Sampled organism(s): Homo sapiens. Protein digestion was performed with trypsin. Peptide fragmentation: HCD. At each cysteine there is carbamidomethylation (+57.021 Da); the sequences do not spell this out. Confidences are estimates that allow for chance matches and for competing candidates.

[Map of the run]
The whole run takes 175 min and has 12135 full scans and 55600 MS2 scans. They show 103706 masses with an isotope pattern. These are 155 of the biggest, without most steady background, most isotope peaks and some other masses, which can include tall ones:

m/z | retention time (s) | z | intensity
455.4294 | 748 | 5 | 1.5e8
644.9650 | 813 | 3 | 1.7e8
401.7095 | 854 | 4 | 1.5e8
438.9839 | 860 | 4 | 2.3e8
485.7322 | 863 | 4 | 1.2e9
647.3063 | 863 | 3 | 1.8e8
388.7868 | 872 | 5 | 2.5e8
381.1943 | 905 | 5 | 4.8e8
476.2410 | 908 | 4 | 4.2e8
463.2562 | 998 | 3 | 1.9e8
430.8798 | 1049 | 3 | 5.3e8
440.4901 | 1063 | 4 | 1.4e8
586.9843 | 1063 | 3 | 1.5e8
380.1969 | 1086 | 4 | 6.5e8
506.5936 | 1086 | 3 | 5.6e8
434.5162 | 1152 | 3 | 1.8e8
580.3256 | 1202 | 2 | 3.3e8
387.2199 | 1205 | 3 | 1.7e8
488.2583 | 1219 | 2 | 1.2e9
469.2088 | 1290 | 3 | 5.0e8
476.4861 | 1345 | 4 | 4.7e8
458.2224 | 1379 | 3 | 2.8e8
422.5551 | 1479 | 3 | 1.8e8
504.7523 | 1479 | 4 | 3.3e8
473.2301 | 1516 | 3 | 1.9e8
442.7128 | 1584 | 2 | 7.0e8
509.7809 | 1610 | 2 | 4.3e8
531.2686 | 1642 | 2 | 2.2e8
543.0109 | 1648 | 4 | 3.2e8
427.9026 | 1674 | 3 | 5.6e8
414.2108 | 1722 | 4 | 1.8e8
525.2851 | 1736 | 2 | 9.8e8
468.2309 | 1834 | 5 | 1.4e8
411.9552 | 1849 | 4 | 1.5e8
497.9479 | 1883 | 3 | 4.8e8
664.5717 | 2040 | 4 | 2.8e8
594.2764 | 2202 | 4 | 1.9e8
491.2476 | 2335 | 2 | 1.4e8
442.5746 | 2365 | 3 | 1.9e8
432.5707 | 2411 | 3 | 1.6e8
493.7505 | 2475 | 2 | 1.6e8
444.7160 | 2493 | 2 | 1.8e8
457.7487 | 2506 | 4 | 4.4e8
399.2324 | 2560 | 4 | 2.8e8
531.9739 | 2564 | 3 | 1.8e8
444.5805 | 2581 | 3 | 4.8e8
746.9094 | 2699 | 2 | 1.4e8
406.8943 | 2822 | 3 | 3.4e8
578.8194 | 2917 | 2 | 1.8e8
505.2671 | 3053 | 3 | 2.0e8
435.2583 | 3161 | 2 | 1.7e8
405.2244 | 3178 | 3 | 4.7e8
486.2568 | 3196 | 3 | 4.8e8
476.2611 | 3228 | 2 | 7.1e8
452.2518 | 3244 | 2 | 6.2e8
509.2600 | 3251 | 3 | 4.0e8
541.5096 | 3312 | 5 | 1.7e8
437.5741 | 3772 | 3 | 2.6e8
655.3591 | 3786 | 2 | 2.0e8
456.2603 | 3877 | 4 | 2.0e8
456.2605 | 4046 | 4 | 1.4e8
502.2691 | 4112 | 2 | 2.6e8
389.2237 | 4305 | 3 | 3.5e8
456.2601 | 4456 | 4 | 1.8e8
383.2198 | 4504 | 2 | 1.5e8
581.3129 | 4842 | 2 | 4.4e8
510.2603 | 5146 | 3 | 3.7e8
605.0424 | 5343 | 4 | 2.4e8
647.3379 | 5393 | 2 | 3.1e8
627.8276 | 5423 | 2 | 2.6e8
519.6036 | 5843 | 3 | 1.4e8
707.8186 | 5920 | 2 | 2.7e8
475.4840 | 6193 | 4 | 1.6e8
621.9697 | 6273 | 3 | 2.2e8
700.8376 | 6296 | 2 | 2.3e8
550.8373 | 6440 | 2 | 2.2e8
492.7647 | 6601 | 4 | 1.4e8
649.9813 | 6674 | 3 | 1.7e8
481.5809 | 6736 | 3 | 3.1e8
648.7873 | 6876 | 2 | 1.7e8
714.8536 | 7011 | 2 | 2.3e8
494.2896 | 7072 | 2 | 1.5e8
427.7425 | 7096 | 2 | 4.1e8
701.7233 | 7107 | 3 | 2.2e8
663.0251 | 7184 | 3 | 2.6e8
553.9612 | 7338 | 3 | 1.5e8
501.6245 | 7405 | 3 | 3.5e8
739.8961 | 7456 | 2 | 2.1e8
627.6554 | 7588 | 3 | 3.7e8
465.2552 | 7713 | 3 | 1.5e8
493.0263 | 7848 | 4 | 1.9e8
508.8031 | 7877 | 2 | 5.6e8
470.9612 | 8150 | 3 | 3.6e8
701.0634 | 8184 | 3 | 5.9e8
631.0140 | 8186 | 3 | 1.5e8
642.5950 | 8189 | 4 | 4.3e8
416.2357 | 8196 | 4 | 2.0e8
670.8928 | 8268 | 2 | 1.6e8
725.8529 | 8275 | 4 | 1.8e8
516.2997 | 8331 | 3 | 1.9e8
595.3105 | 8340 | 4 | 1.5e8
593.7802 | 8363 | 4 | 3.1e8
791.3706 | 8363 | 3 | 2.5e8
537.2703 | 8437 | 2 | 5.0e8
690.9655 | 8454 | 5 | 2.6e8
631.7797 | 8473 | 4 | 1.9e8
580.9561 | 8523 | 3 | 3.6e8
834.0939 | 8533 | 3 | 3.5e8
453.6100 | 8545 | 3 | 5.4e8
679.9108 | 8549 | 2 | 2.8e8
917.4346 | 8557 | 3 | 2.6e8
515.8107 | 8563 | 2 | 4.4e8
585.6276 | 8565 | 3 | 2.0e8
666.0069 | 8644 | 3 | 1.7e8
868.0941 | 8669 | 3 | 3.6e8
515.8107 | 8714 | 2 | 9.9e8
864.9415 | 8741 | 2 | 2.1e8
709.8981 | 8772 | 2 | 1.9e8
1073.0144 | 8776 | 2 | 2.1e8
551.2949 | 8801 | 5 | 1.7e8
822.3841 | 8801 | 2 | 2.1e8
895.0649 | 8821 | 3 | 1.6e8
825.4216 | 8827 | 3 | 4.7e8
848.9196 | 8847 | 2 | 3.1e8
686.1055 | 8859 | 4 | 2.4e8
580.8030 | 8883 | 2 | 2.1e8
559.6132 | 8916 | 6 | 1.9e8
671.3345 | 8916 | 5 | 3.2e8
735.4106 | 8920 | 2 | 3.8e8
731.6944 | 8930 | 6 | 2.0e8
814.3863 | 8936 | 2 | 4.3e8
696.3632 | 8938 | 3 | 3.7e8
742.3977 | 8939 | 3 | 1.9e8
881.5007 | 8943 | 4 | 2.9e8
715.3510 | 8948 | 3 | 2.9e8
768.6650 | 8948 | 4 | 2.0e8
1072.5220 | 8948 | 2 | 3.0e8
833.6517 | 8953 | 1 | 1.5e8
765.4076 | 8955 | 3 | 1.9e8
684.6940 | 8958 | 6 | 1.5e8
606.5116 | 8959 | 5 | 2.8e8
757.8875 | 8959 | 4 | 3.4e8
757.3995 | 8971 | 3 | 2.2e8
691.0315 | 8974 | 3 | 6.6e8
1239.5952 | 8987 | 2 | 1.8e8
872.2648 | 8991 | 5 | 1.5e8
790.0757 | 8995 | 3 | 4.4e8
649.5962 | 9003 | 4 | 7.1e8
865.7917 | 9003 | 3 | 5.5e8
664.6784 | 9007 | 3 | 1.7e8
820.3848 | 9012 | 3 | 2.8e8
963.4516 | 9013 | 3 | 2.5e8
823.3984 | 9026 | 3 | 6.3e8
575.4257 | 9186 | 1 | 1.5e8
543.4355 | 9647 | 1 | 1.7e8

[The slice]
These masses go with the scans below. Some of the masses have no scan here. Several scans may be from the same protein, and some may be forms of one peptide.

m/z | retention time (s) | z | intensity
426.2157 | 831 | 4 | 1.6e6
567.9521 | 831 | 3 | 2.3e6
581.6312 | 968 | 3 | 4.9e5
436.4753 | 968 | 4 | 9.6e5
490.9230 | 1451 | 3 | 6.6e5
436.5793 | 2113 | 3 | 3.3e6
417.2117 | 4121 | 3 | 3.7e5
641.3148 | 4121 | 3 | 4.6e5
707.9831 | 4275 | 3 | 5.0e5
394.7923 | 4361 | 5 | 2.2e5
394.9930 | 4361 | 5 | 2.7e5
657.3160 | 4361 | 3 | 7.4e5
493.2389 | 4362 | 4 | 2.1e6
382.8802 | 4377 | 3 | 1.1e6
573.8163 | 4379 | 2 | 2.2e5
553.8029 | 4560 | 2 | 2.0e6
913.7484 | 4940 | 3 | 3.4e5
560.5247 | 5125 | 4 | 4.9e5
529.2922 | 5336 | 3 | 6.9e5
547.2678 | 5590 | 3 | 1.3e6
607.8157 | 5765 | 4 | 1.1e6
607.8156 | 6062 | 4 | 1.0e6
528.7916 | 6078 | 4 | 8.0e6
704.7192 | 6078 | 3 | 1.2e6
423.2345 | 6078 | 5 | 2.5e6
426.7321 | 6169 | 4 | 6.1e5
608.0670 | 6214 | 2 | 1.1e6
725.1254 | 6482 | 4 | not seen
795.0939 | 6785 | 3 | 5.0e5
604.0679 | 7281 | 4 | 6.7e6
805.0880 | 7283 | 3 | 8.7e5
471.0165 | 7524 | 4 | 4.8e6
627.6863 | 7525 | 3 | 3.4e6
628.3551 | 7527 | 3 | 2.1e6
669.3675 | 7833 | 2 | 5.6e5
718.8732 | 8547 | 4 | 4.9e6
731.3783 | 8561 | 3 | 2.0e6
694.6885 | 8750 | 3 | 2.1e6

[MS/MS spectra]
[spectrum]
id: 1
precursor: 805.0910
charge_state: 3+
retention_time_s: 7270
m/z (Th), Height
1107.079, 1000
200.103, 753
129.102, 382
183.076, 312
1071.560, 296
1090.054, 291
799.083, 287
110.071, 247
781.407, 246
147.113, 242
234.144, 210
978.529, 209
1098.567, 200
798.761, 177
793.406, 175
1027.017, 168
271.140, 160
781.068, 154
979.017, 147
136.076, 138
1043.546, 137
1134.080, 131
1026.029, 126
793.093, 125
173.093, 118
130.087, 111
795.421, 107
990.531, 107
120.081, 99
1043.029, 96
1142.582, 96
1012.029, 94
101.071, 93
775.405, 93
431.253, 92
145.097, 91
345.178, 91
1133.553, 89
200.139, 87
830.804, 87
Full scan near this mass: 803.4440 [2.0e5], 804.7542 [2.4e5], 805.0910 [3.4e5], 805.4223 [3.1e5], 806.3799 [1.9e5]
Putative IDs:
#1 AQAGEGVRPSPMQLELRMVQSK at M+1 0.90
Source protein: Pyridoxal kinase (PDXK, O00764)
Marked peaks:
1107.079: y20++
200.103: b2+
129.102: y1-H2O+
183.076: b2-NH3+
1071.560: y19++
1090.054: b20++
799.083: prec-NH3+++
147.113: y1+
234.144: y2+
978.529: y17++
1098.567: y20-NH3++
271.140: b3+
1026.029: b19++
173.093: y3-NH3++
130.087: y1-NH3+
990.531: y8+
101.071: Imm-Q
431.253: y7++
345.178: y3-NH3+

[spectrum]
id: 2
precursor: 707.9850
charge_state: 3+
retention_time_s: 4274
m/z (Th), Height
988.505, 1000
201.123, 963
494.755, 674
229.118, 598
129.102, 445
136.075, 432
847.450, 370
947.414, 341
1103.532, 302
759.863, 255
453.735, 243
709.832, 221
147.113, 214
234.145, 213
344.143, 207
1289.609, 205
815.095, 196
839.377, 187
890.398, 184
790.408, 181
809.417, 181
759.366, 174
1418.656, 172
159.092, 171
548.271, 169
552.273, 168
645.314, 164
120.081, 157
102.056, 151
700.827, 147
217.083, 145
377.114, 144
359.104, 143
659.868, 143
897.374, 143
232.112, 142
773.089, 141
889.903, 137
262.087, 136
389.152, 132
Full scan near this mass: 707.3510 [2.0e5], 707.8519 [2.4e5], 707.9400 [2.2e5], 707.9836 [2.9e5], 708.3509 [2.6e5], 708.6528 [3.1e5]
Putative IDs:
#1 VEDTCVEWDPTGGKGQESK 0.99
Source protein: FSD1-like protein (FSD1L, Q9BXM9)
Marked peaks:
988.505: y10+
201.123: a2+
494.755: y10++
229.118: b2+
129.102: y1-H2O+
947.414: y17++
1103.532: y11+
759.863: y14++ isotope
709.832: y13++
147.113: y1+
234.145: y2+
344.143: b3+
1289.609: y12+
839.377: y15++
890.398: y16++ isotope
790.408: y8+
759.366: y14++
1418.656: y13+
159.092: Imm-W
548.271: y5+
552.273: y11++
645.314: y12++
102.056: Imm-E
700.827: y13-H2O++
217.083: internal DT
377.114: internal DTC
359.104: internal DTC-H2O
889.903: y16++
262.087: internal TC

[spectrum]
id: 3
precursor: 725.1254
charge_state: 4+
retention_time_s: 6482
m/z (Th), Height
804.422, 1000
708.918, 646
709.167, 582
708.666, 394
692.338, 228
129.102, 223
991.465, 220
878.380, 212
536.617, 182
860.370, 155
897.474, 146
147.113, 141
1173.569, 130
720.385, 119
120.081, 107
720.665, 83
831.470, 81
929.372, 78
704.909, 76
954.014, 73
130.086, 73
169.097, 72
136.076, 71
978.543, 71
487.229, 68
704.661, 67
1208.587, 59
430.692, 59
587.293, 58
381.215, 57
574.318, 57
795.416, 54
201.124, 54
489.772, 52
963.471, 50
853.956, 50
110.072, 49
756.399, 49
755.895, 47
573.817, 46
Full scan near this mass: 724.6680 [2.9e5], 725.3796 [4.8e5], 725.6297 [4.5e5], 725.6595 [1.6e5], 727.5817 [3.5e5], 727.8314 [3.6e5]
Putative IDs:
#1 ETRTSSESIISVPASSTSGSPSRVIYAK 0.90
Source protein: Actin-binding LIM protein 2 (ABLIM2, Q6H8Q1)
Marked peaks:
804.422: y16++
129.102: y1-H2O+
991.465: b9+
878.380: b8+
536.617: y16+++
860.370: b8-H2O+
897.474: y18++
147.113: y1+
1173.569: b11-H2O+
954.014: y19++
130.086: y1-NH3+
169.097: internal PA
136.076: Imm-Y
487.229: b9-H2O++
430.692: b8-H2O++
587.293: b11-H2O++
381.215: y3+
574.318: y11-H2O++ isotope
795.416: y16-H2O++
201.124: y2-NH3+
963.471: a9+
853.956: y17++
756.399: y15++ isotope
755.895: y15++
573.817: y11-H2O++

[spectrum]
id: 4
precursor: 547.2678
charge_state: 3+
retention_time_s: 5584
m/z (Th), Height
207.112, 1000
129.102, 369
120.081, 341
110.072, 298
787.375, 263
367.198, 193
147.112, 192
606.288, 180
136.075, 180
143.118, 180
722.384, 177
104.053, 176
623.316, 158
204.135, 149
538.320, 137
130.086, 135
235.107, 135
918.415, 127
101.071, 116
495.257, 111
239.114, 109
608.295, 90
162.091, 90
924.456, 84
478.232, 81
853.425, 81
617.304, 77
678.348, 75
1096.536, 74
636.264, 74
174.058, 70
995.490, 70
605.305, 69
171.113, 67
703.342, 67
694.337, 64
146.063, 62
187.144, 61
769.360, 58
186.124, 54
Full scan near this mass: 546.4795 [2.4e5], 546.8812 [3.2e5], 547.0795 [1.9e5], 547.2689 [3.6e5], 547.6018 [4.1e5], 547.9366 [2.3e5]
Putative IDs:
#1 SFATHTAAMVQQYGK 0.99
Source protein: Nuclear receptor coactivator 7 (NCOA7, Q8NI08)
Marked peaks:
207.112: a2+
129.102: y1-H2O+
120.081: Imm-F
110.072: Imm-H
787.375: b8+
367.198: y3+
147.112: y1+
606.288: y5-NH3+
136.075: Imm-Y
722.384: y6+
104.053: Imm-M
623.316: y5+
204.135: y2+
130.086: y1-NH3+
235.107: b2+
918.415: b9+
101.071: Imm-Q
495.257: y4+
239.114: internal TH
608.295: y11-H2O++
924.456: y8+
478.232: y4-NH3+
853.425: y7+
617.304: y11++
1096.536: y10+
995.490: y9+
703.342: y13++
694.337: y13-H2O++
769.360: b8-H2O+
186.124: y2-H2O+

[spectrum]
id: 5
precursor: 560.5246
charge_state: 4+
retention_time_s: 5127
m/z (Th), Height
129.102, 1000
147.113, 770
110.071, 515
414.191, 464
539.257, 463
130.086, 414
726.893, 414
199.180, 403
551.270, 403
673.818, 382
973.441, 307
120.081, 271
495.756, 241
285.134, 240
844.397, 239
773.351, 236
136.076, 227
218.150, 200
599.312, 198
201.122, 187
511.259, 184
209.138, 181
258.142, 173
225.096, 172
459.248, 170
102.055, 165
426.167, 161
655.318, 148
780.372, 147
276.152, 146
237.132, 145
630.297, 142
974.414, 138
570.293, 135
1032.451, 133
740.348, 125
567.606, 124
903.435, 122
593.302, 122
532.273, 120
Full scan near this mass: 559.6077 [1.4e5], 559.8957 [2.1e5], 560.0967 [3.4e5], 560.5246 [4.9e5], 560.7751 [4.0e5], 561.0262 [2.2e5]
Putative IDs:
#1 SHSGGIPGSLSGGISHNSMEVTK 0.90
Source protein: Rap1 GTPase-activating protein 2 (RAP1GAP2, Q684P5)
Marked peaks:
129.102: y1-H2O+
147.113: y1+
110.071: Imm-H
539.257: b6+
130.086: y1-NH3+
673.818: y13++
511.259: a6+
258.142: internal GSL
225.096: b2+
459.248: y4-NH3+
102.055: Imm-E
426.167: b5+
780.372: b9+
630.297: y12++
1032.451: y9+
567.606: y17+++

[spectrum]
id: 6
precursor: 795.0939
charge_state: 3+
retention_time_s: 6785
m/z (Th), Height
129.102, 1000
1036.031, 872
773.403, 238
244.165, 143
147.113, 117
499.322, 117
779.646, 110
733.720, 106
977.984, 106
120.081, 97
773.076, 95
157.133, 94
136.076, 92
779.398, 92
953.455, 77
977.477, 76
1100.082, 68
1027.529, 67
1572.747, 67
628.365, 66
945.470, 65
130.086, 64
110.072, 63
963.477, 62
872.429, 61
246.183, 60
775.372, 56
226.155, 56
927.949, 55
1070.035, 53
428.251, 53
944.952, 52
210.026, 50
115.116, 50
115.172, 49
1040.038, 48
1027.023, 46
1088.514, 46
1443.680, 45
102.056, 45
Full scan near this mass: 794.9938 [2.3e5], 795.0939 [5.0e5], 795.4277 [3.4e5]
Putative IDs:
#1 ALKPIERVLSSTSEEDEPGVVK 0.90
Source protein: Nuclear receptor coactivator 7 (NCOA7, Q8NI08)
Marked peaks:
129.102: y1-H2O+
1036.031: y19++
147.113: y1+
499.322: y5+
733.720: y20+++
157.133: a2+
779.398: y15-H2O++
1100.082: y20++
1027.529: y19-NH3++
628.365: y6+
130.086: y1-NH3+
872.429: y8+
246.183: y2+
1027.023: y19-H2O++
1088.514: y10+
102.056: Imm-E

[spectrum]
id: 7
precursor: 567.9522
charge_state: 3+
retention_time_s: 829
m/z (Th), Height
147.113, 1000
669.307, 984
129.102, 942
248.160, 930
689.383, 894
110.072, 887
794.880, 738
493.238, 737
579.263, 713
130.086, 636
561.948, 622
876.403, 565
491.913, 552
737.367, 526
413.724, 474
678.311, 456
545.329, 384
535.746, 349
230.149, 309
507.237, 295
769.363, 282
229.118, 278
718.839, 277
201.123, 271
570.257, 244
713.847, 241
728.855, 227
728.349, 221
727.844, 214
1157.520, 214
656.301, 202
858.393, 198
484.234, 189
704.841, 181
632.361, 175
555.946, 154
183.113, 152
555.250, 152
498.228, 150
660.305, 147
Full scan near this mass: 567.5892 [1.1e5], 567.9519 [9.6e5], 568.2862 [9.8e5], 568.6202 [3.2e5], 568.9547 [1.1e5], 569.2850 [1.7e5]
Putative IDs:
#1 LDSSRETSHGSPTVTK 0.99
Source protein: Nuclear receptor coactivator 7 (NCOA7, Q8NI08)
Marked peaks:
147.113: y1+
669.307: b13-H2O++
129.102: y1-H2O+
248.160: y2+
689.383: y7+
110.072: Imm-H
794.880: y15++
579.263: b11++
130.086: y1-NH3+
561.948: prec-H2O+++
876.403: b8+
491.913: y14+++
737.367: y14++
413.724: y8++
678.311: b13++
545.329: y5+
535.746: b10++
230.149: y2-H2O+
507.237: b9++
769.363: b15-H2O++
229.118: b2+
718.839: b14-H2O++
201.123: a2+
570.257: b11-H2O++
728.855: y14-NH3++
728.349: b14++ isotope
727.844: b14++
1157.520: b11+
858.393: b8-H2O+
632.361: y6+
498.228: b9-H2O++

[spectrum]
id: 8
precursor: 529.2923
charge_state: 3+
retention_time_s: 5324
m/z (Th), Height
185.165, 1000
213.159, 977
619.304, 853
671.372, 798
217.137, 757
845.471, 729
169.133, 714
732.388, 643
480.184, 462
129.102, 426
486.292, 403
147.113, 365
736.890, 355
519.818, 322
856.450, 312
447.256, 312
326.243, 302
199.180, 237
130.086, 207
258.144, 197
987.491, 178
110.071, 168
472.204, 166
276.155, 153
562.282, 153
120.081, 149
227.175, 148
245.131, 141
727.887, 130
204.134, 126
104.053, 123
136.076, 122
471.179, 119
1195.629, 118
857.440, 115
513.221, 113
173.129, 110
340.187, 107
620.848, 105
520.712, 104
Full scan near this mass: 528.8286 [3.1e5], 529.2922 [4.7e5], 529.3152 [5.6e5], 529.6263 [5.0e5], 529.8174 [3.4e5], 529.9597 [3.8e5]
Putative IDs:
#1 IMTSDSRPIVPLEK 0.99
Source protein: Nuclear receptor coactivator 7 (NCOA7, Q8NI08)
Marked peaks:
671.372: y12++
217.137: a2+
129.102: y1-H2O+
486.292: y4+
147.113: y1+
736.890: y13++
519.818: y9++
130.086: y1-NH3+
258.144: y2-H2O+
276.155: y2+
245.131: b2+
727.887: y13-H2O++
104.053: Imm-M
340.187: internal PLE
620.848: y11++
Likely also present: VIILGDSGVGK (2+), giving y2+ 204.134, b2+ 213.159, b3+ 326.243, y5+ 447.256, y6+ 562.282, y7+ 619.304, y8+ 732.388, y9+ 845.471

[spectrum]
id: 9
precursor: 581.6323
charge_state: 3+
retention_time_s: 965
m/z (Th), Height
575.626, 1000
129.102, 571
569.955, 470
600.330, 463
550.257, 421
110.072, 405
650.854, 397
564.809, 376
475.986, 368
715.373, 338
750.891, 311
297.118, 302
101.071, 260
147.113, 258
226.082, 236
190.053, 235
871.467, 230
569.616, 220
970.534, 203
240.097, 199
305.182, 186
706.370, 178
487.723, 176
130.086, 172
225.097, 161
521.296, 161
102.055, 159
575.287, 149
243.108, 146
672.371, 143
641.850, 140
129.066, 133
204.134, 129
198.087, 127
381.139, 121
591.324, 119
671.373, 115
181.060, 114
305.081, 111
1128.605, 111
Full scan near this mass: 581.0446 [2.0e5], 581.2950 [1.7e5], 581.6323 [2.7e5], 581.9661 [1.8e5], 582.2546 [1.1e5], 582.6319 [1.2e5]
Putative IDs:
#1 QNAETASAVATRTHTGK 0.99
Source protein: Nuclear receptor coactivator 7 (NCOA7, Q8NI08)
Marked peaks:
575.626: prec-H2O+++
129.102: y1-H2O+
600.330: y12++
110.072: Imm-H
650.854: y13++
564.809: y11++
715.373: y14++
750.891: y15++
297.118: b3-NH3+
101.071: a1+
147.113: y1+
226.082: b2-NH3+
871.467: y8+
970.534: y9+
305.182: y3+
706.370: y14-H2O++
130.086: y1-NH3+
225.097: b2-H2O+
521.296: y10++
102.055: Imm-E
243.108: b2+
641.850: y13-H2O++
204.134: y2+
591.324: y12-H2O++
1128.605: y11+

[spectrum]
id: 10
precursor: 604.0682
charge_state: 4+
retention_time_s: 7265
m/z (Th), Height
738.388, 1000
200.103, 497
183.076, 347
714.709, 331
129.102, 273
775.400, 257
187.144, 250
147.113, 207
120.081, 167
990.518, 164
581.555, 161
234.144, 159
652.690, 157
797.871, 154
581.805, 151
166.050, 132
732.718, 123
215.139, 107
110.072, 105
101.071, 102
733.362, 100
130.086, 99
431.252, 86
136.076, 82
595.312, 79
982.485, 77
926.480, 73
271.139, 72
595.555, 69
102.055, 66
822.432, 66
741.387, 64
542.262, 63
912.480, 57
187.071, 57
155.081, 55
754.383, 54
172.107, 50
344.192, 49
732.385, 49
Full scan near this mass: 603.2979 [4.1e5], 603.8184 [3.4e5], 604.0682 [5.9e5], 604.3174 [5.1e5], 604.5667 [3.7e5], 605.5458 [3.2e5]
Putative IDs:
#1 AQAGEGVRPSPMQLELRMVQSK at M+1 0.90
Source protein: Pyridoxal kinase (PDXK, O00764)
Marked peaks:
738.388: y20+++
200.103: b2+
183.076: b2-NH3+
714.709: y19+++
129.102: y1-H2O+
147.113: y1+
234.144: y2+
652.690: y17+++
101.071: Imm-Q
130.086: y1-NH3+
431.252: y7++
271.139: b3+
102.055: Imm-E
822.432: y14++
187.071: internal GE
172.107: a2+
344.192: y3-H2O+

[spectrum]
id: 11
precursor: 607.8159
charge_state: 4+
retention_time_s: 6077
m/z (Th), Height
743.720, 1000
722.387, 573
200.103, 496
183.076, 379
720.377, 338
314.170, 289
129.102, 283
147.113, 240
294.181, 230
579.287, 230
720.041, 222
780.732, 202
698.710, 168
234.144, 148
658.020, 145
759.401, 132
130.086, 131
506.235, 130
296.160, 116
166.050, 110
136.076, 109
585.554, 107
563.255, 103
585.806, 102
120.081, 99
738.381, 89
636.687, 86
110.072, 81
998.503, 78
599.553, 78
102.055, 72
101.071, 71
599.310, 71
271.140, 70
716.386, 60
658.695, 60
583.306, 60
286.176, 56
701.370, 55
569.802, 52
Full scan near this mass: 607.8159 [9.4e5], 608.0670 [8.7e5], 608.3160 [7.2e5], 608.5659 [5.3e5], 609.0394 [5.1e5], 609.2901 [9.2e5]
Putative IDs:
#1 AQAGEGVRPSPMQLELRM(+15.99)VQSK 0.45
#2 AQAGEGVRPSPM(+15.99)QLELRMVQSK 0.45
Source protein: Pyridoxal kinase (PDXK, O00764)
Marked peaks, assuming the first:
743.720: y20+++
200.103: b2+
183.076: b2-NH3+
720.377: y19+++ isotope
129.102: y1-H2O+
147.113: y1+
720.041: y19+++
234.144: y2+
658.020: y17+++
130.086: y1-NH3+
102.055: Imm-E
101.071: Imm-Q
271.140: b3+

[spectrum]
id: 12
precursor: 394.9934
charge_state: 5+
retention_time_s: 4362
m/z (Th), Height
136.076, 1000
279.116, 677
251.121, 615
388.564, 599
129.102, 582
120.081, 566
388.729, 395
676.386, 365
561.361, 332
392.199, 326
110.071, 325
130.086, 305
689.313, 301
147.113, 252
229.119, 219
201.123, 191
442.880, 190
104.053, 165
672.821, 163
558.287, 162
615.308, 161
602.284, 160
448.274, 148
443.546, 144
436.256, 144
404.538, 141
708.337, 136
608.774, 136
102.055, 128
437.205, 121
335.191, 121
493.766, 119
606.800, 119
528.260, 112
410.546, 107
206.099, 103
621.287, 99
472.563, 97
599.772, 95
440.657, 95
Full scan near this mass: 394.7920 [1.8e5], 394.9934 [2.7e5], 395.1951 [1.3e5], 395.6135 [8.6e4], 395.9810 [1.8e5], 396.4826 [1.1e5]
Putative IDs:
#1 MFLYADNEDRAGRFHK at M+1 0.99
Source protein: Vacuolar protein sorting-associated protein VTA1 homolog (VTA1, Q9NP79)
Marked peaks:
136.076: Imm-Y
279.116: b2+
251.121: a2+
129.102: y1-H2O+
120.081: Imm-F
392.199: b3+
110.071: Imm-H
130.086: y1-NH3+
147.113: y1+
104.053: Imm-M
672.821: y11++
558.287: y9++
615.308: y10++
436.256: y7++
708.337: y12++
102.055: Imm-E
493.766: y8++
606.800: y10-NH3++
472.563: y12+++

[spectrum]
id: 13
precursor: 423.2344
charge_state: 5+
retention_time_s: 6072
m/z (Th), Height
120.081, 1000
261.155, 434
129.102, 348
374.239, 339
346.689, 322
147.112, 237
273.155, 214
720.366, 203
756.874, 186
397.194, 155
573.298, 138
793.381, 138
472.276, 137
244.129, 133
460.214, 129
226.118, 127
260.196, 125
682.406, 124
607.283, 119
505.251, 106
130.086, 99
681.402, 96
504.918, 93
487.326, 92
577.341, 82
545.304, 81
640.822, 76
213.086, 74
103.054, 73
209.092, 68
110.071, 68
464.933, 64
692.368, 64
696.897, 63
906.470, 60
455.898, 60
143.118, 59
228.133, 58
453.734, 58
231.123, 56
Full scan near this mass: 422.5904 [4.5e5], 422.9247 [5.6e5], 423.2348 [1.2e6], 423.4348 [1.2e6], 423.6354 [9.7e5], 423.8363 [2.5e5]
Putative IDs:
#1 FSDRTIPTDKHVDLLINK 0.90
Source protein: Sterol carrier protein 2 (SCP2, P22307)
Marked peaks:
120.081: Imm-F
261.155: y2+
129.102: y1-H2O+
374.239: y3+
147.112: y1+
720.366: b6+
756.874: b13++
244.129: y2-NH3+
460.214: internal SDRT
607.283: b5+
505.251: b13+++ isotope
130.086: y1-NH3+
504.918: b13+++
487.326: y4+
640.822: b11-H2O++
110.071: Imm-H
464.933: y12+++
692.368: a6+
696.897: y12++
228.133: internal IN

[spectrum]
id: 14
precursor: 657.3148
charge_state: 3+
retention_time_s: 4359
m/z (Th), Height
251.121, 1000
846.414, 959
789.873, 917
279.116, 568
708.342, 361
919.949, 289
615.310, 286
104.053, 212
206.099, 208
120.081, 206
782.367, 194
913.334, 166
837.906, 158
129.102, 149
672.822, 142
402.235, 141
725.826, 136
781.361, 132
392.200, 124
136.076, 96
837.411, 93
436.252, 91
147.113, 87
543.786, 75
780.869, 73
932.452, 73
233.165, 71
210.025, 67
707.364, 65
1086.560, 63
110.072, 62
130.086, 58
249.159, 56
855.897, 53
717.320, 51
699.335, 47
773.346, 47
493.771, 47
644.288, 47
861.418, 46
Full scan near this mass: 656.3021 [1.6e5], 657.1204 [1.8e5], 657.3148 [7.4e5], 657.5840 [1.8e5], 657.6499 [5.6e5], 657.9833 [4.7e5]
Putative IDs:
#1 MFLYADNEDRAGRFHK 0.99
Source protein: Vacuolar protein sorting-associated protein VTA1 homolog (VTA1, Q9NP79)
Marked peaks:
251.121: a2+
846.414: y14++
789.873: y13++
279.116: b2+
708.342: y12++
919.949: y15++
615.310: y10++
104.053: Imm-M
120.081: Imm-F
837.906: y14-NH3++
129.102: y1-H2O+
672.822: y11++
781.361: y13-NH3++
392.200: b3+
136.076: Imm-Y
837.411: y14-H2O++
436.252: y7++
147.113: y1+
780.869: y13-H2O++
110.072: Imm-H
130.086: y1-NH3+
699.335: y12-H2O++
493.771: y8++

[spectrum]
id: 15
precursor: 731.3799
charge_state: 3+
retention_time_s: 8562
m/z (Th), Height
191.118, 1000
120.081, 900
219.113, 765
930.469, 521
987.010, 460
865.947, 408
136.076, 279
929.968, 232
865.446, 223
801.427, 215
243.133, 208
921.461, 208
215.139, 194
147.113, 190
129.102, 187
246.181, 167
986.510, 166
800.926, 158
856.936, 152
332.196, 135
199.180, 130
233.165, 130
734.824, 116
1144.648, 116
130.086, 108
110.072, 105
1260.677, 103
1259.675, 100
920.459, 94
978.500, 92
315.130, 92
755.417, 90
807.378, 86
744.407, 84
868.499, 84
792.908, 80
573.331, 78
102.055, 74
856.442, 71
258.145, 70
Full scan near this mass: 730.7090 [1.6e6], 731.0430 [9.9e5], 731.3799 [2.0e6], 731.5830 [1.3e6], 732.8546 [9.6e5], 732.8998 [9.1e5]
Putative IDs:
#1 AFLEENNLDYIIRSHEVK at M+2 0.99
Source protein: Serine/threonine-protein phosphatase 5 (PPP5C, P53041)
Marked peaks:
191.118: a2+
120.081: Imm-F
219.113: b2+
930.469: y15++ isotope
987.010: y16++ isotope
865.947: y14++ isotope
136.076: Imm-Y
929.968: y15++
865.446: y14++
801.427: y13++ isotope
243.133: internal LE
921.461: y15-NH3++
215.139: internal LE-CO
147.113: y1+
129.102: y1-H2O+
246.181: y2+
986.510: y16++
800.926: y13++
856.936: y14-NH3++
332.196: b3+
1144.648: y9+
130.086: y1-NH3+
110.072: Imm-H
1260.677: y10+ isotope
1259.675: y10+
755.417: y6+
868.499: y7+
102.055: Imm-E
856.442: y14-H2O++

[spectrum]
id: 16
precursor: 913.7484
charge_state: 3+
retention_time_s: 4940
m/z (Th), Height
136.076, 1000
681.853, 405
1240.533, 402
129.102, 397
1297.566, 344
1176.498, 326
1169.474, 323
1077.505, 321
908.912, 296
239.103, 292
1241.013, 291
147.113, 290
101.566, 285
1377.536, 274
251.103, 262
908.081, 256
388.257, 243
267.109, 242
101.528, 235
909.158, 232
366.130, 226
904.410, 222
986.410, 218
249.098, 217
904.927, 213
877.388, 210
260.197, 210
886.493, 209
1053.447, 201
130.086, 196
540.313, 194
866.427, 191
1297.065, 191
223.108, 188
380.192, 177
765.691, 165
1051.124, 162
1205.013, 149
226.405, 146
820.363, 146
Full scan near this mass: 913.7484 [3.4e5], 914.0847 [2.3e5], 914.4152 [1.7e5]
Putative IDs:
#1 (+42.01)-AMAEGERTECAEPPRDEPPADGALK 0.90
Source protein: Serine/threonine-protein phosphatase 5 (PPP5C, P53041)
Marked peaks:
681.853: y13++
1240.533: b23++
129.102: y1-H2O+
1297.566: b24++ isotope
1176.498: b21++
147.113: y1+
1377.536: b12+
908.081: prec-NH3+++
388.257: y4+
986.410: b17++
260.197: y2+
130.086: y1-NH3+
1297.065: b24++
1205.013: b22++

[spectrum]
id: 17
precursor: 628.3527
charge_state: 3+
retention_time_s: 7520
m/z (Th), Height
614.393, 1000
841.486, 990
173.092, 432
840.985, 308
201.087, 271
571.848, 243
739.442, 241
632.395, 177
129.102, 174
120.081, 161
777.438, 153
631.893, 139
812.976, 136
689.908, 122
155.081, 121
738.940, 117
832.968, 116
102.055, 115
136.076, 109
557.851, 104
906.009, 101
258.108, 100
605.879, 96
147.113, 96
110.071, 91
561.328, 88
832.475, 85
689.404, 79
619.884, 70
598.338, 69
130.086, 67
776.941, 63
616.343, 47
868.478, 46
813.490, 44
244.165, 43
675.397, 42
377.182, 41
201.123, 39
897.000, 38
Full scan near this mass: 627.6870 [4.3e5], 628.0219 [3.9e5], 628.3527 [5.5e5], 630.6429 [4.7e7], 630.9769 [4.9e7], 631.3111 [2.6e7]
Putative IDs:
#1 AEGFVDALHRVRQIAAK at M+2 0.85
#2 none of these 0.15
Source protein: Far upstream element-binding protein 3 (FUBP3, Q96I24)
Marked peaks:
841.486: y15++ isotope
173.092: a2+
840.985: y15++
201.087: b2+
739.442: y13++ isotope
632.395: y11++ isotope
129.102: y1-H2O+
120.081: Imm-F
631.893: y11++
689.908: y12++ isotope
738.940: y13++
102.055: Imm-E
258.108: b3+
147.113: y1+
110.071: Imm-H
832.475: y15-NH3++
689.404: y12++
130.086: y1-NH3+
201.123: y2-NH3+
897.000: y16-NH3++

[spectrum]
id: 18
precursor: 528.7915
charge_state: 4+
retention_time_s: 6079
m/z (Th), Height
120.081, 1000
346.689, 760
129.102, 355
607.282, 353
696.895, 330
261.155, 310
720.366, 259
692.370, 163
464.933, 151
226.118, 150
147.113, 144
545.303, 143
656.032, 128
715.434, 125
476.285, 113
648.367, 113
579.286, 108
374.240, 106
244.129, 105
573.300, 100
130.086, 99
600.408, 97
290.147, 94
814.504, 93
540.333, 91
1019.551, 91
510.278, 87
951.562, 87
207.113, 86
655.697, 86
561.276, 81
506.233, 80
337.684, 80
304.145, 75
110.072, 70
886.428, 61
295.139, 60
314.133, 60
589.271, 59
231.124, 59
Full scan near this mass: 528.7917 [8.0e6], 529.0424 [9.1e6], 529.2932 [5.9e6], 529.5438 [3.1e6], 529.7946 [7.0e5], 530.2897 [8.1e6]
Same neutral mass as scan 13, at another charge and at about the same time. Shared peaks include that scan's b5+, b6+, y1+, y2+, y3+, y12++ and y12+++.
Putative IDs:
#1 FSDRTIPTDKHVDLLINK 0.99
Source protein: Sterol carrier protein 2 (SCP2, P22307)
Marked peaks:
120.081: Imm-F
129.102: y1-H2O+
607.282: b5+
696.895: y12++
261.155: y2+
720.366: b6+
692.370: a6+
464.933: y12+++
147.113: y1+
656.032: y17+++ isotope
715.434: y6+
476.285: y8++
648.367: y11++
579.286: a5+
374.240: y3+
244.129: y2-NH3+
130.086: y1-NH3+
600.408: y5+
814.504: y7+
540.333: y9++
951.562: y8+
207.113: a2+
655.697: y17+++
506.233: b4+
304.145: b5++
110.072: Imm-H
295.139: b5-H2O++
314.133: internal PTD
589.271: b5-H2O+

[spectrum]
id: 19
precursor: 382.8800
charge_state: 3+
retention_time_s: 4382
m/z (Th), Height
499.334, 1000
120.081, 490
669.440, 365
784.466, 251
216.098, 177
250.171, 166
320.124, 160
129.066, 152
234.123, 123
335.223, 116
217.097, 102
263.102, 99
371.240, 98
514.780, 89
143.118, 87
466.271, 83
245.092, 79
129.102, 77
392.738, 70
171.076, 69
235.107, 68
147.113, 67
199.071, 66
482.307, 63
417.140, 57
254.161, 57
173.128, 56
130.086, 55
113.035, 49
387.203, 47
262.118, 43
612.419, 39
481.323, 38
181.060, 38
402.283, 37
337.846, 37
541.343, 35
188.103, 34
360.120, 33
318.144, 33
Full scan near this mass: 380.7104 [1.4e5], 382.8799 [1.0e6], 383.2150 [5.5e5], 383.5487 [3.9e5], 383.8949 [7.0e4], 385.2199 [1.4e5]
Putative IDs:
#1 TNFDGLPRVK 0.99
Source protein: FSD1-like protein (FSD1L, Q9BXM9)
Marked peaks:
499.334: y4+
120.081: Imm-F
669.440: y6+
784.466: y7+
216.098: b2+
250.171: y4++
320.124: internal FDG
234.123: internal NF-CO
335.223: y6++
263.102: internal FD
514.780: y9-NH3++
466.271: y8++
129.102: y1-H2O+
392.738: y7++
235.107: internal FD-CO
147.113: y1+
199.071: b2-NH3+
482.307: y4-NH3+
254.161: internal PR
130.086: y1-NH3+
262.118: internal NF
612.419: y5+
481.323: y4-H2O+
402.283: y3+
188.103: a2+

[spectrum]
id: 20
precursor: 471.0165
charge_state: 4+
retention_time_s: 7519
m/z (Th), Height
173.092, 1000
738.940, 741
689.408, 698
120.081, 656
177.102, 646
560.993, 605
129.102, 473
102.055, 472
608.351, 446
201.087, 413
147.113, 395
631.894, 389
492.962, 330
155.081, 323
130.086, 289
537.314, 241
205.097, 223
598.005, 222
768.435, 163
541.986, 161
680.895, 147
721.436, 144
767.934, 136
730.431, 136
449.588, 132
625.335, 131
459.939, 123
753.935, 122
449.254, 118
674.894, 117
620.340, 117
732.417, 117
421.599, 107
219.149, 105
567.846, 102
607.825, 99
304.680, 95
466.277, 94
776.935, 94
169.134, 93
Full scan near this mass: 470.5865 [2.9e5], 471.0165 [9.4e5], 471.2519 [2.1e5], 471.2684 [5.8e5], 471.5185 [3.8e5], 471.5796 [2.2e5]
Putative IDs:
#1 AEGFVDALHRVRQIAAK 0.90
Source protein: Far upstream element-binding protein 3 (FUBP3, Q96I24)
Marked peaks:
173.092: a2+
738.940: y13++
689.408: y12++
120.081: Imm-F
177.102: internal GF-CO
560.993: y15+++
129.102: y1-H2O+
102.055: Imm-E
201.087: b2+
147.113: y1+
631.894: y11++
492.962: y13+++
130.086: y1-NH3+
205.097: internal GF
541.986: y14+++
680.895: y12-NH3++
730.431: y13-NH3++
459.939: y12+++
421.599: y11+++
Likely also present: M(+15.99)ALDIEIAAYRK (3+), giving y3+ 466.277, y4+ 537.314, y5+ 608.351, y6+ 721.436

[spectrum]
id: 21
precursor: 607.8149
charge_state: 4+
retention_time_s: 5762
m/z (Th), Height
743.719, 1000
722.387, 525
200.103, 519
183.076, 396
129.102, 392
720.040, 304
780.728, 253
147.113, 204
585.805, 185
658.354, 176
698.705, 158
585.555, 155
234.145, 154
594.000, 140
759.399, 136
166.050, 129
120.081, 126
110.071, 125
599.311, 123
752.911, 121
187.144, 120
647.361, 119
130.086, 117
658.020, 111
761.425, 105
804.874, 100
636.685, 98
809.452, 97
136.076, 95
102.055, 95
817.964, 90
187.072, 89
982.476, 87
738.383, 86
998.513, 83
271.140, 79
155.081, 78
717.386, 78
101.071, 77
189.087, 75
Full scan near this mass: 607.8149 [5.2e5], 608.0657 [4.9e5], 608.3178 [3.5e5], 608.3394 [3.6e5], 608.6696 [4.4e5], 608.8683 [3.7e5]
Putative IDs:
#1 AQAGEGVRPSPMQLELRM(+15.99)VQSK 0.45
#2 AQAGEGVRPSPM(+15.99)QLELRMVQSK 0.45
Source protein: Pyridoxal kinase (PDXK, O00764)
Marked peaks, assuming the first:
743.719: y20+++
200.103: b2+
183.076: b2-NH3+
129.102: y1-H2O+
720.040: y19+++
147.113: y1+
658.354: y17+++ isotope
234.145: y2+
130.086: y1-NH3+
658.020: y17+++
102.055: Imm-E
187.072: internal GE
738.383: y12++
271.140: b3+
101.071: Imm-Q

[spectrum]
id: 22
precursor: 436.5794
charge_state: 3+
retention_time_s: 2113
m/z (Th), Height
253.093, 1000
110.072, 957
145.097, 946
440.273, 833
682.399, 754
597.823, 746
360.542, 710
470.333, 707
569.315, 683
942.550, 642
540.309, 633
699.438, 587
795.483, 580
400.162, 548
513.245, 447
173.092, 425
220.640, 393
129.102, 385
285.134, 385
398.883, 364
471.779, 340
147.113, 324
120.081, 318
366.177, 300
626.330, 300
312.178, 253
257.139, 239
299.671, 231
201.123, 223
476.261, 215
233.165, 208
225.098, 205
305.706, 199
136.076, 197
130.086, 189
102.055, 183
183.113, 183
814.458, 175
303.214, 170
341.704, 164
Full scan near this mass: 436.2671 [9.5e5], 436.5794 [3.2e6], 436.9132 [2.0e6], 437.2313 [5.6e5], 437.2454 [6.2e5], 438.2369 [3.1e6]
Putative IDs:
#1 IDHFILEHRK 0.99
Source protein: FSD1-like protein (FSD1L, Q9BXM9)
Marked peaks:
253.093: internal DH
110.072: Imm-H
440.273: y3+
682.399: y5+
597.823: y9++
360.542: y8+++
569.315: y4+
942.550: y7+
540.309: y8++
795.483: y6+
400.162: internal DHF
513.245: b4+
220.640: y3++
129.102: y1-H2O+
285.134: internal HF
398.883: y9+++
471.779: y7++
147.113: y1+
120.081: Imm-F
366.177: b3+
626.330: b5+
257.139: internal HF-CO
201.123: a2+
225.098: internal DH-CO
130.086: y1-NH3+
102.055: Imm-E
303.214: y2+
341.704: y5++

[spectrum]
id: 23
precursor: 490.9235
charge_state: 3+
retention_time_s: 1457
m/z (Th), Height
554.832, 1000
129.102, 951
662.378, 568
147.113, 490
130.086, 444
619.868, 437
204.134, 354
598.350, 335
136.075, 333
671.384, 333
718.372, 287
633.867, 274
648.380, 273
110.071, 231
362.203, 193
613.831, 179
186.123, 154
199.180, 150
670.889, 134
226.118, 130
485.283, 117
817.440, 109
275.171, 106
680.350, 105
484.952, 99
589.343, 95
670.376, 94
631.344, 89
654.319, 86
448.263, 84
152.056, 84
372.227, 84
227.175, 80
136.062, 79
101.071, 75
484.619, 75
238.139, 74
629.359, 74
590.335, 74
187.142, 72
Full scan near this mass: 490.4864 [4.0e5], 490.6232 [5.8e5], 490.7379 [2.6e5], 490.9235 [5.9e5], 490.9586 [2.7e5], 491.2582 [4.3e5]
Putative IDs:
#1 NKEGPQVSENLQK 0.90
Source protein: Nuclear receptor coactivator 7 (NCOA7, Q8NI08)
Marked peaks:
129.102: y1-H2O+
147.113: y1+
130.086: y1-NH3+
718.372: y6+
226.118: b2-NH3+
817.440: y7+
275.171: y2+
631.344: y5+
654.319: b6+
101.071: Imm-Q

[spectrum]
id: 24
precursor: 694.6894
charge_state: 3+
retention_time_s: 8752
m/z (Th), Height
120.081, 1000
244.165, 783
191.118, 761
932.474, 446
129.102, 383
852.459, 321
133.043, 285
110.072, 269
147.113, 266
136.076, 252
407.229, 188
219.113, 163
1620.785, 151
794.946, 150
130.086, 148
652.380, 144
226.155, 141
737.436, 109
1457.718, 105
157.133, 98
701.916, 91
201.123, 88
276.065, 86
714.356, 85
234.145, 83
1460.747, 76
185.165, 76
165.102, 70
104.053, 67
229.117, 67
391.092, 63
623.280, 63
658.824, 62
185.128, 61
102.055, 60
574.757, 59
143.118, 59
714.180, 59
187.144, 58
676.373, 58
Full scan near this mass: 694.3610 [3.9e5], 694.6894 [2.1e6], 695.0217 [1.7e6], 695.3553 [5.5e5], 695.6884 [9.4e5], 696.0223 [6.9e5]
Putative IDs:
#1 AFCDDAVGLRFNPVLYPK 0.99
Source protein: Rap1 GTPase-activating protein 2 (RAP1GAP2, Q684P5)
Marked peaks:
120.081: Imm-F
244.165: y2+
191.118: a2+
932.474: y16++
129.102: y1-H2O+
852.459: y15++
133.043: Imm-C(cam)
147.113: y1+
136.076: Imm-Y
407.229: y3+
219.113: b2+
794.946: y14++
130.086: y1-NH3+
652.380: y11++
226.155: y2-H2O+
737.436: y13++
701.916: y12++
276.065: internal CD
391.092: internal CDD

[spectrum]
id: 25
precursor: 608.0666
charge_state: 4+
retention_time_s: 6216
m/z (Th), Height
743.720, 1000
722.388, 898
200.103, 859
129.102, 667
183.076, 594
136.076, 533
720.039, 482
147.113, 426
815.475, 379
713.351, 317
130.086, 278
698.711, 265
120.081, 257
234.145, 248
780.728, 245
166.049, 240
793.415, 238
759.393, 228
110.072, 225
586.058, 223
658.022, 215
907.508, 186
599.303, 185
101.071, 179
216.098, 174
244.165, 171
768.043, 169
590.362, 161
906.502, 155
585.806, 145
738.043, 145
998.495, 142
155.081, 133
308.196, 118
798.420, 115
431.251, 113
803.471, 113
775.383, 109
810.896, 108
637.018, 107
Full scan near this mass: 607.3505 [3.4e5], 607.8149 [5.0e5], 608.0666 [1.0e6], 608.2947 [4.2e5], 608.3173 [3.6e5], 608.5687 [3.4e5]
Putative IDs:
#1 AQAGEGVRPSPM(+15.99)QLELRMVQSK at M+1 0.55
#2 AQAGEGVRP(+15.99)SPMQLELRMVQSK at M+1 0.15
#3 AQAGEGVRPSP(+15.99)MQLELRMVQSK at M+1 0.15
#4 AQAGEGVRPSPMQLELRM(+15.99)VQSK at M+1 0.10
Source protein: Pyridoxal kinase (PDXK, O00764)
Marked peaks, assuming the first:
743.720: y20+++
200.103: b2+
129.102: y1-H2O+
183.076: b2-NH3+
720.039: y19+++
147.113: y1+
130.086: y1-NH3+
234.145: y2+
658.022: y17+++
101.071: Imm-Q
431.251: y7++

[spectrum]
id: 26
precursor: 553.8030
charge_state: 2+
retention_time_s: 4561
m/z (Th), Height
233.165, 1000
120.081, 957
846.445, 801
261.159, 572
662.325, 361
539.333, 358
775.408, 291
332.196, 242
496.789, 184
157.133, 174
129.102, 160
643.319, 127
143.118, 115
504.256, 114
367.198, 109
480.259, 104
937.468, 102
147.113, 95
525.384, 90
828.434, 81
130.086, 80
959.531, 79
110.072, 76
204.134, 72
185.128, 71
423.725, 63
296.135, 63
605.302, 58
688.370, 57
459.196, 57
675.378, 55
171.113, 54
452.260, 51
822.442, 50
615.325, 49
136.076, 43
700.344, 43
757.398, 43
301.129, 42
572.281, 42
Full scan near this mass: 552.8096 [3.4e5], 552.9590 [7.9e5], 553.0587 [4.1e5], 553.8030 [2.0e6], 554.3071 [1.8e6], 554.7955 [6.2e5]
Putative IDs:
#1 FLALGTHYGK 0.99
Source protein: Vacuolar protein sorting-associated protein 41 homolog (VPS41, P49754)
Marked peaks:
233.165: a2+
120.081: Imm-F
846.445: y8+
261.159: b2+
662.325: y6+
775.408: y7+
332.196: b3+
157.133: internal LA-CO
129.102: y1-H2O+
143.118: internal LG-CO
504.256: y4+
367.198: y3+
147.113: y1+
828.434: y8-H2O+
130.086: y1-NH3+
959.531: y9+
110.072: Imm-H
204.134: y2+
185.128: internal LA
423.725: y8++
296.135: internal GTH
605.302: y5+
459.196: internal GTHY
171.113: internal LG
136.076: Imm-Y
757.398: y7-H2O+
301.129: internal HY

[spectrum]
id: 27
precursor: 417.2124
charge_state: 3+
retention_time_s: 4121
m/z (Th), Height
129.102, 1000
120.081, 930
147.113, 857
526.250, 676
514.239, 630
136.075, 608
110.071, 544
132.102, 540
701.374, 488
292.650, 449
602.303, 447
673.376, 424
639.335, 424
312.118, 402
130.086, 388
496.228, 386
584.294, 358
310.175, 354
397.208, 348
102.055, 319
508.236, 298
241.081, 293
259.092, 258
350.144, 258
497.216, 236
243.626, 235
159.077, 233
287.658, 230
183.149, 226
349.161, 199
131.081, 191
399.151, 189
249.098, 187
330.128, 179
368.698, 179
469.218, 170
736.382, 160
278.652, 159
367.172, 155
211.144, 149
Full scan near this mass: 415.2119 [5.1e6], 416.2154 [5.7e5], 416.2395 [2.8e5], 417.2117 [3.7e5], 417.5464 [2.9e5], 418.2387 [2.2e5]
Putative IDs:
#1 QHTFPLESYK 0.99
Source protein: 5'-AMP-activated protein kinase subunit gamma-2 (PRKAG2, Q9UGJ0)
Marked peaks:
129.102: y1-H2O+
120.081: Imm-F
147.113: y1+
526.250: y4+
514.239: b4+
136.075: Imm-Y
110.071: Imm-H
639.335: y5+
130.086: y1-NH3+
496.228: b4-H2O+
310.175: y2+
397.208: y3+
102.055: Imm-E
508.236: y4-H2O+
350.144: b3-NH3+
497.216: b4-NH3+
183.149: internal PL-CO
349.161: b3-H2O+
249.098: b2-NH3+
368.698: y6++
736.382: y6+
367.172: b3+
211.144: internal PL

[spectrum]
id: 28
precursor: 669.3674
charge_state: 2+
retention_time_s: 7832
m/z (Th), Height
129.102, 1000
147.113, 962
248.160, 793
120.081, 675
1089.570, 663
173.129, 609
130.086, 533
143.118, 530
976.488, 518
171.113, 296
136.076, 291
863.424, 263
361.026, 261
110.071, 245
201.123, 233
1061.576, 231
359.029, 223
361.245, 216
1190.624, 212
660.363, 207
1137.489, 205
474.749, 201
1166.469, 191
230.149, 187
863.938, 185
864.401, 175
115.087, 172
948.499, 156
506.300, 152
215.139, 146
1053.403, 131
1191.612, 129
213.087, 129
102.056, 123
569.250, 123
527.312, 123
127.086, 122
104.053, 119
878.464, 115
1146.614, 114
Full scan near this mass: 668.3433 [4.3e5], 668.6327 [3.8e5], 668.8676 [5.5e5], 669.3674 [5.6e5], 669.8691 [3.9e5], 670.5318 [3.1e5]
Putative IDs:
#1 GPEFREFLLTK at M+1 0.80
#2 none of these 0.20
Source protein: Rap1 GTPase-activating protein 2 (RAP1GAP2, Q684P5), if the peptide is right
Marked peaks:
129.102: y1-H2O+
147.113: y1+
248.160: y2+
120.081: Imm-F
1089.570: b9+
130.086: y1-NH3+
976.488: b8+
1061.576: a9+
361.245: y3+
1190.624: b10+
230.149: y2-H2O+
948.499: a8+
215.139: internal LT
102.056: Imm-E
527.312: y8++
127.086: a2+

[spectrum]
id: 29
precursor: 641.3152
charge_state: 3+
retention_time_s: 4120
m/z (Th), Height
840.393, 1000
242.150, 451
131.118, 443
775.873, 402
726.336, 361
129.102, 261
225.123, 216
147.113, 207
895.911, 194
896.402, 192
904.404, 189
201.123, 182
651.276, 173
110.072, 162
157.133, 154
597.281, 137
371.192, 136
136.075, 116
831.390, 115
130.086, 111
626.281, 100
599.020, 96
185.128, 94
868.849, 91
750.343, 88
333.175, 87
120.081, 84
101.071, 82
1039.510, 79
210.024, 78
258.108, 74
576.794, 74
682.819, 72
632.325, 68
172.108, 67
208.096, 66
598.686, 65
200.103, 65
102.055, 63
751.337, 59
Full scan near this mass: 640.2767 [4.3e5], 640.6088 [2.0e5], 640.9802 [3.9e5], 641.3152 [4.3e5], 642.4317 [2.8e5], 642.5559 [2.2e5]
Putative IDs:
#1 LQEVSLRNCAVSCAGEK at M+1 0.99
Source protein: Tubulin-specific chaperone E (TBCE, Q15813)
Marked peaks:
840.393: y15++
242.150: b2+
775.873: y14++
726.336: y13++
129.102: y1-H2O+
225.123: b2-NH3+
147.113: y1+
895.911: y16-NH3++
201.123: internal SL
651.276: y6+
371.192: b3+
831.390: y15-H2O++
130.086: y1-NH3+
626.281: y11++
750.343: y7+
333.175: y3+
101.071: Imm-Q
258.108: internal QE
682.819: y12++
102.055: Imm-E

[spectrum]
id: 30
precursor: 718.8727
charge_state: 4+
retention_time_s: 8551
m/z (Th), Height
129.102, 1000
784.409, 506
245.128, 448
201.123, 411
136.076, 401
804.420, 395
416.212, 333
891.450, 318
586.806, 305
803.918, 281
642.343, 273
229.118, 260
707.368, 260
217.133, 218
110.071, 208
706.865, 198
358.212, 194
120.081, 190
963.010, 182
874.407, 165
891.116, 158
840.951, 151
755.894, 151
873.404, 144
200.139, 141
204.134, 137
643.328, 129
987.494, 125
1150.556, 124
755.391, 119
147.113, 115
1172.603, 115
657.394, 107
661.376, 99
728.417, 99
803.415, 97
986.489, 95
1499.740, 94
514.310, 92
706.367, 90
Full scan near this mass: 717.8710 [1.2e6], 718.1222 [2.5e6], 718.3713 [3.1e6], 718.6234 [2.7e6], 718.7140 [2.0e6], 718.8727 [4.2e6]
Putative IDs:
#1 AKPSPRLTIFDEEVDPDEGLFGPGRK at M+2 0.60
#2 none of these 0.40
Source protein: HCLS1-binding protein 3 (HS1BP3, Q53T59), if the peptide is right
Marked peaks:
129.102: y1-H2O+
891.450: y24+++ isotope
586.806: y11++
120.081: Imm-F
891.116: y24+++
200.139: b2+
147.113: y1+
1172.603: y11+
661.376: y6+
514.310: y5+

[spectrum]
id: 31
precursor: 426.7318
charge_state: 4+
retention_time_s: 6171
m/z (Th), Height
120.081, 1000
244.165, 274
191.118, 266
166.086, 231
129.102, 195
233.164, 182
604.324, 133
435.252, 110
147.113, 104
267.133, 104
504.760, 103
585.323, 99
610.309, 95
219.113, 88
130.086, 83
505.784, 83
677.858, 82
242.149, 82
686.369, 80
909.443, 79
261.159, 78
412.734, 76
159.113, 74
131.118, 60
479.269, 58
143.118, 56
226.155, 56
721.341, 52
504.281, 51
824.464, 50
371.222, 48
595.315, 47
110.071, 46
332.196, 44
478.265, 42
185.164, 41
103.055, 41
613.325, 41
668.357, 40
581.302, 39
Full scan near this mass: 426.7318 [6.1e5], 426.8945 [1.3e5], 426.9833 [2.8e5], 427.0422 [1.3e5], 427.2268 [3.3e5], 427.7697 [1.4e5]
Putative IDs:
#1 LFAFGGTSVSHDKLPK 0.90
Source protein: Ectoderm-neural cortex protein 1 (ENC1, O14682)
Marked peaks:
120.081: Imm-F
244.165: y2+
191.118: internal FA-CO
129.102: y1-H2O+
233.164: a2+
604.324: y12-H2O++
147.113: y1+
219.113: internal FA
130.086: y1-NH3+
505.784: y9++
677.858: y13-H2O++
261.159: b2+
412.734: y7++
479.269: b4+
226.155: y2-H2O+
824.464: y7+
110.071: Imm-H
332.196: b3+
613.325: y12++

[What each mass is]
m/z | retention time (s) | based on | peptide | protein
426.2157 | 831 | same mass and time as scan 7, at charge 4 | LDSSRETSHGSPTVTK | NCOA7
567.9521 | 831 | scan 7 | LDSSRETSHGSPTVTK | NCOA7
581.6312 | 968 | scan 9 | QNAETASAVATRTHTGK | NCOA7
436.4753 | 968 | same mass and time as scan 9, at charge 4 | QNAETASAVATRTHTGK | NCOA7
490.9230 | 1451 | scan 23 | NKEGPQVSENLQK | NCOA7
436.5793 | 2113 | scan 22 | IDHFILEHRK | FSD1L
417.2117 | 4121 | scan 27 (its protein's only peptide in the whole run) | QHTFPLESYK | PRKAG2 (rests on one peptide)
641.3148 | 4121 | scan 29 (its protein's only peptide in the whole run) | LQEVSLRNCAVSCAGEK at M+1 | TBCE (rests on one peptide)
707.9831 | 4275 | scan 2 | VEDTCVEWDPTGGKGQESK | FSD1L
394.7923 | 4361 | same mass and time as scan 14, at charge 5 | MFLYADNEDRAGRFHK | VTA1
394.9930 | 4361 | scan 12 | MFLYADNEDRAGRFHK at M+1 | VTA1
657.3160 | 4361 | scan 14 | MFLYADNEDRAGRFHK | VTA1
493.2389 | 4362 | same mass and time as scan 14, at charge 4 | MFLYADNEDRAGRFHK | VTA1
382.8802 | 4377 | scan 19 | TNFDGLPRVK | FSD1L
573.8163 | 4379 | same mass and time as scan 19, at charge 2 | TNFDGLPRVK | FSD1L
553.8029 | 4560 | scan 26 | FLALGTHYGK | VPS41
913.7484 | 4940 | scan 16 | (+42.01)-AMAEGERTECAEPPRDEPPADGALK | PPP5C
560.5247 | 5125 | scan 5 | SHSGGIPGSLSGGISHNSMEVTK | RAP1GAP2
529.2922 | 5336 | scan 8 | IMTSDSRPIVPLEK | NCOA7
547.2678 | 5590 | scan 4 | SFATHTAAMVQQYGK | NCOA7
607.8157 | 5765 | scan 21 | AQAGEGVRPSPMQLELRM(+15.99)VQSK (site uncertain) | PDXK
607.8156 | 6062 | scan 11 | AQAGEGVRPSPMQLELRM(+15.99)VQSK (site uncertain) | PDXK
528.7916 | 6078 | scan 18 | FSDRTIPTDKHVDLLINK | SCP2
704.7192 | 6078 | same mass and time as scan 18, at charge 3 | FSDRTIPTDKHVDLLINK | SCP2
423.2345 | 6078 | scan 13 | FSDRTIPTDKHVDLLINK | SCP2
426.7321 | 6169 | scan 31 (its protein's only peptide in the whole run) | LFAFGGTSVSHDKLPK | ENC1 (rests on one peptide)
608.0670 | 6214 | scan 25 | AQAGEGVRPSPM(+15.99)QLELRMVQSK at M+1 (site uncertain) | PDXK
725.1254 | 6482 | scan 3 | ETRTSSESIISVPASSTSGSPSRVIYAK | ABLIM2
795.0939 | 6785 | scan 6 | ALKPIERVLSSTSEEDEPGVVK | NCOA7
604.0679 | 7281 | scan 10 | AQAGEGVRPSPMQLELRMVQSK at M+1 | PDXK
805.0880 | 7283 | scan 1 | AQAGEGVRPSPMQLELRMVQSK at M+1 | PDXK
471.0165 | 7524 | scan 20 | AEGFVDALHRVRQIAAK | FUBP3
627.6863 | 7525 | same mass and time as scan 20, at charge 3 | AEGFVDALHRVRQIAAK | FUBP3
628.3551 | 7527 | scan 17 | AEGFVDALHRVRQIAAK at M+2 | FUBP3
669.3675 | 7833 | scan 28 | GPEFREFLLTK at M+1 (uncertain) | RAP1GAP2, if the peptide is right
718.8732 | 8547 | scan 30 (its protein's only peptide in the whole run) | AKPSPRLTIFDEEVDPDEGLFGPGRK at M+2 (uncertain) | HS1BP3, if the peptide is right (rests on one peptide)
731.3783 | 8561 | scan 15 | AFLEENNLDYIIRSHEVK at M+2 | PPP5C
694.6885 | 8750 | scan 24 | AFCDDAVGLRFNPVLYPK | RAP1GAP2

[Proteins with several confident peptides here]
- Scans 2, 19 and 22: 3 peptides of FSD1-like protein (FSD1L, Q9BXM9). These scans cover residues 227-246 and 315-333 of its 530 residues.
- Scans 4, 6, 7, 8, 9 and 23: 6 peptides of Nuclear receptor coactivator 7 (NCOA7, Q8NI08). These scans cover residues 26-42, 199-220, 340-353, 374-389, 530-542 and 670-684 of its 942 residues.
- Scans 5 and 24: 2 peptides of Rap1 GTPase-activating protein 2 (RAP1GAP2, Q684P5). These scans cover residues 226-243 and 518-540 of its 730 residues. Scan 28 may belong here too.
- Scans 15 and 16: 2 peptides of Serine/threonine-protein phosphatase 5 (PPP5C, P53041). These scans cover residues 2-26 and 413-430 of its 499 residues.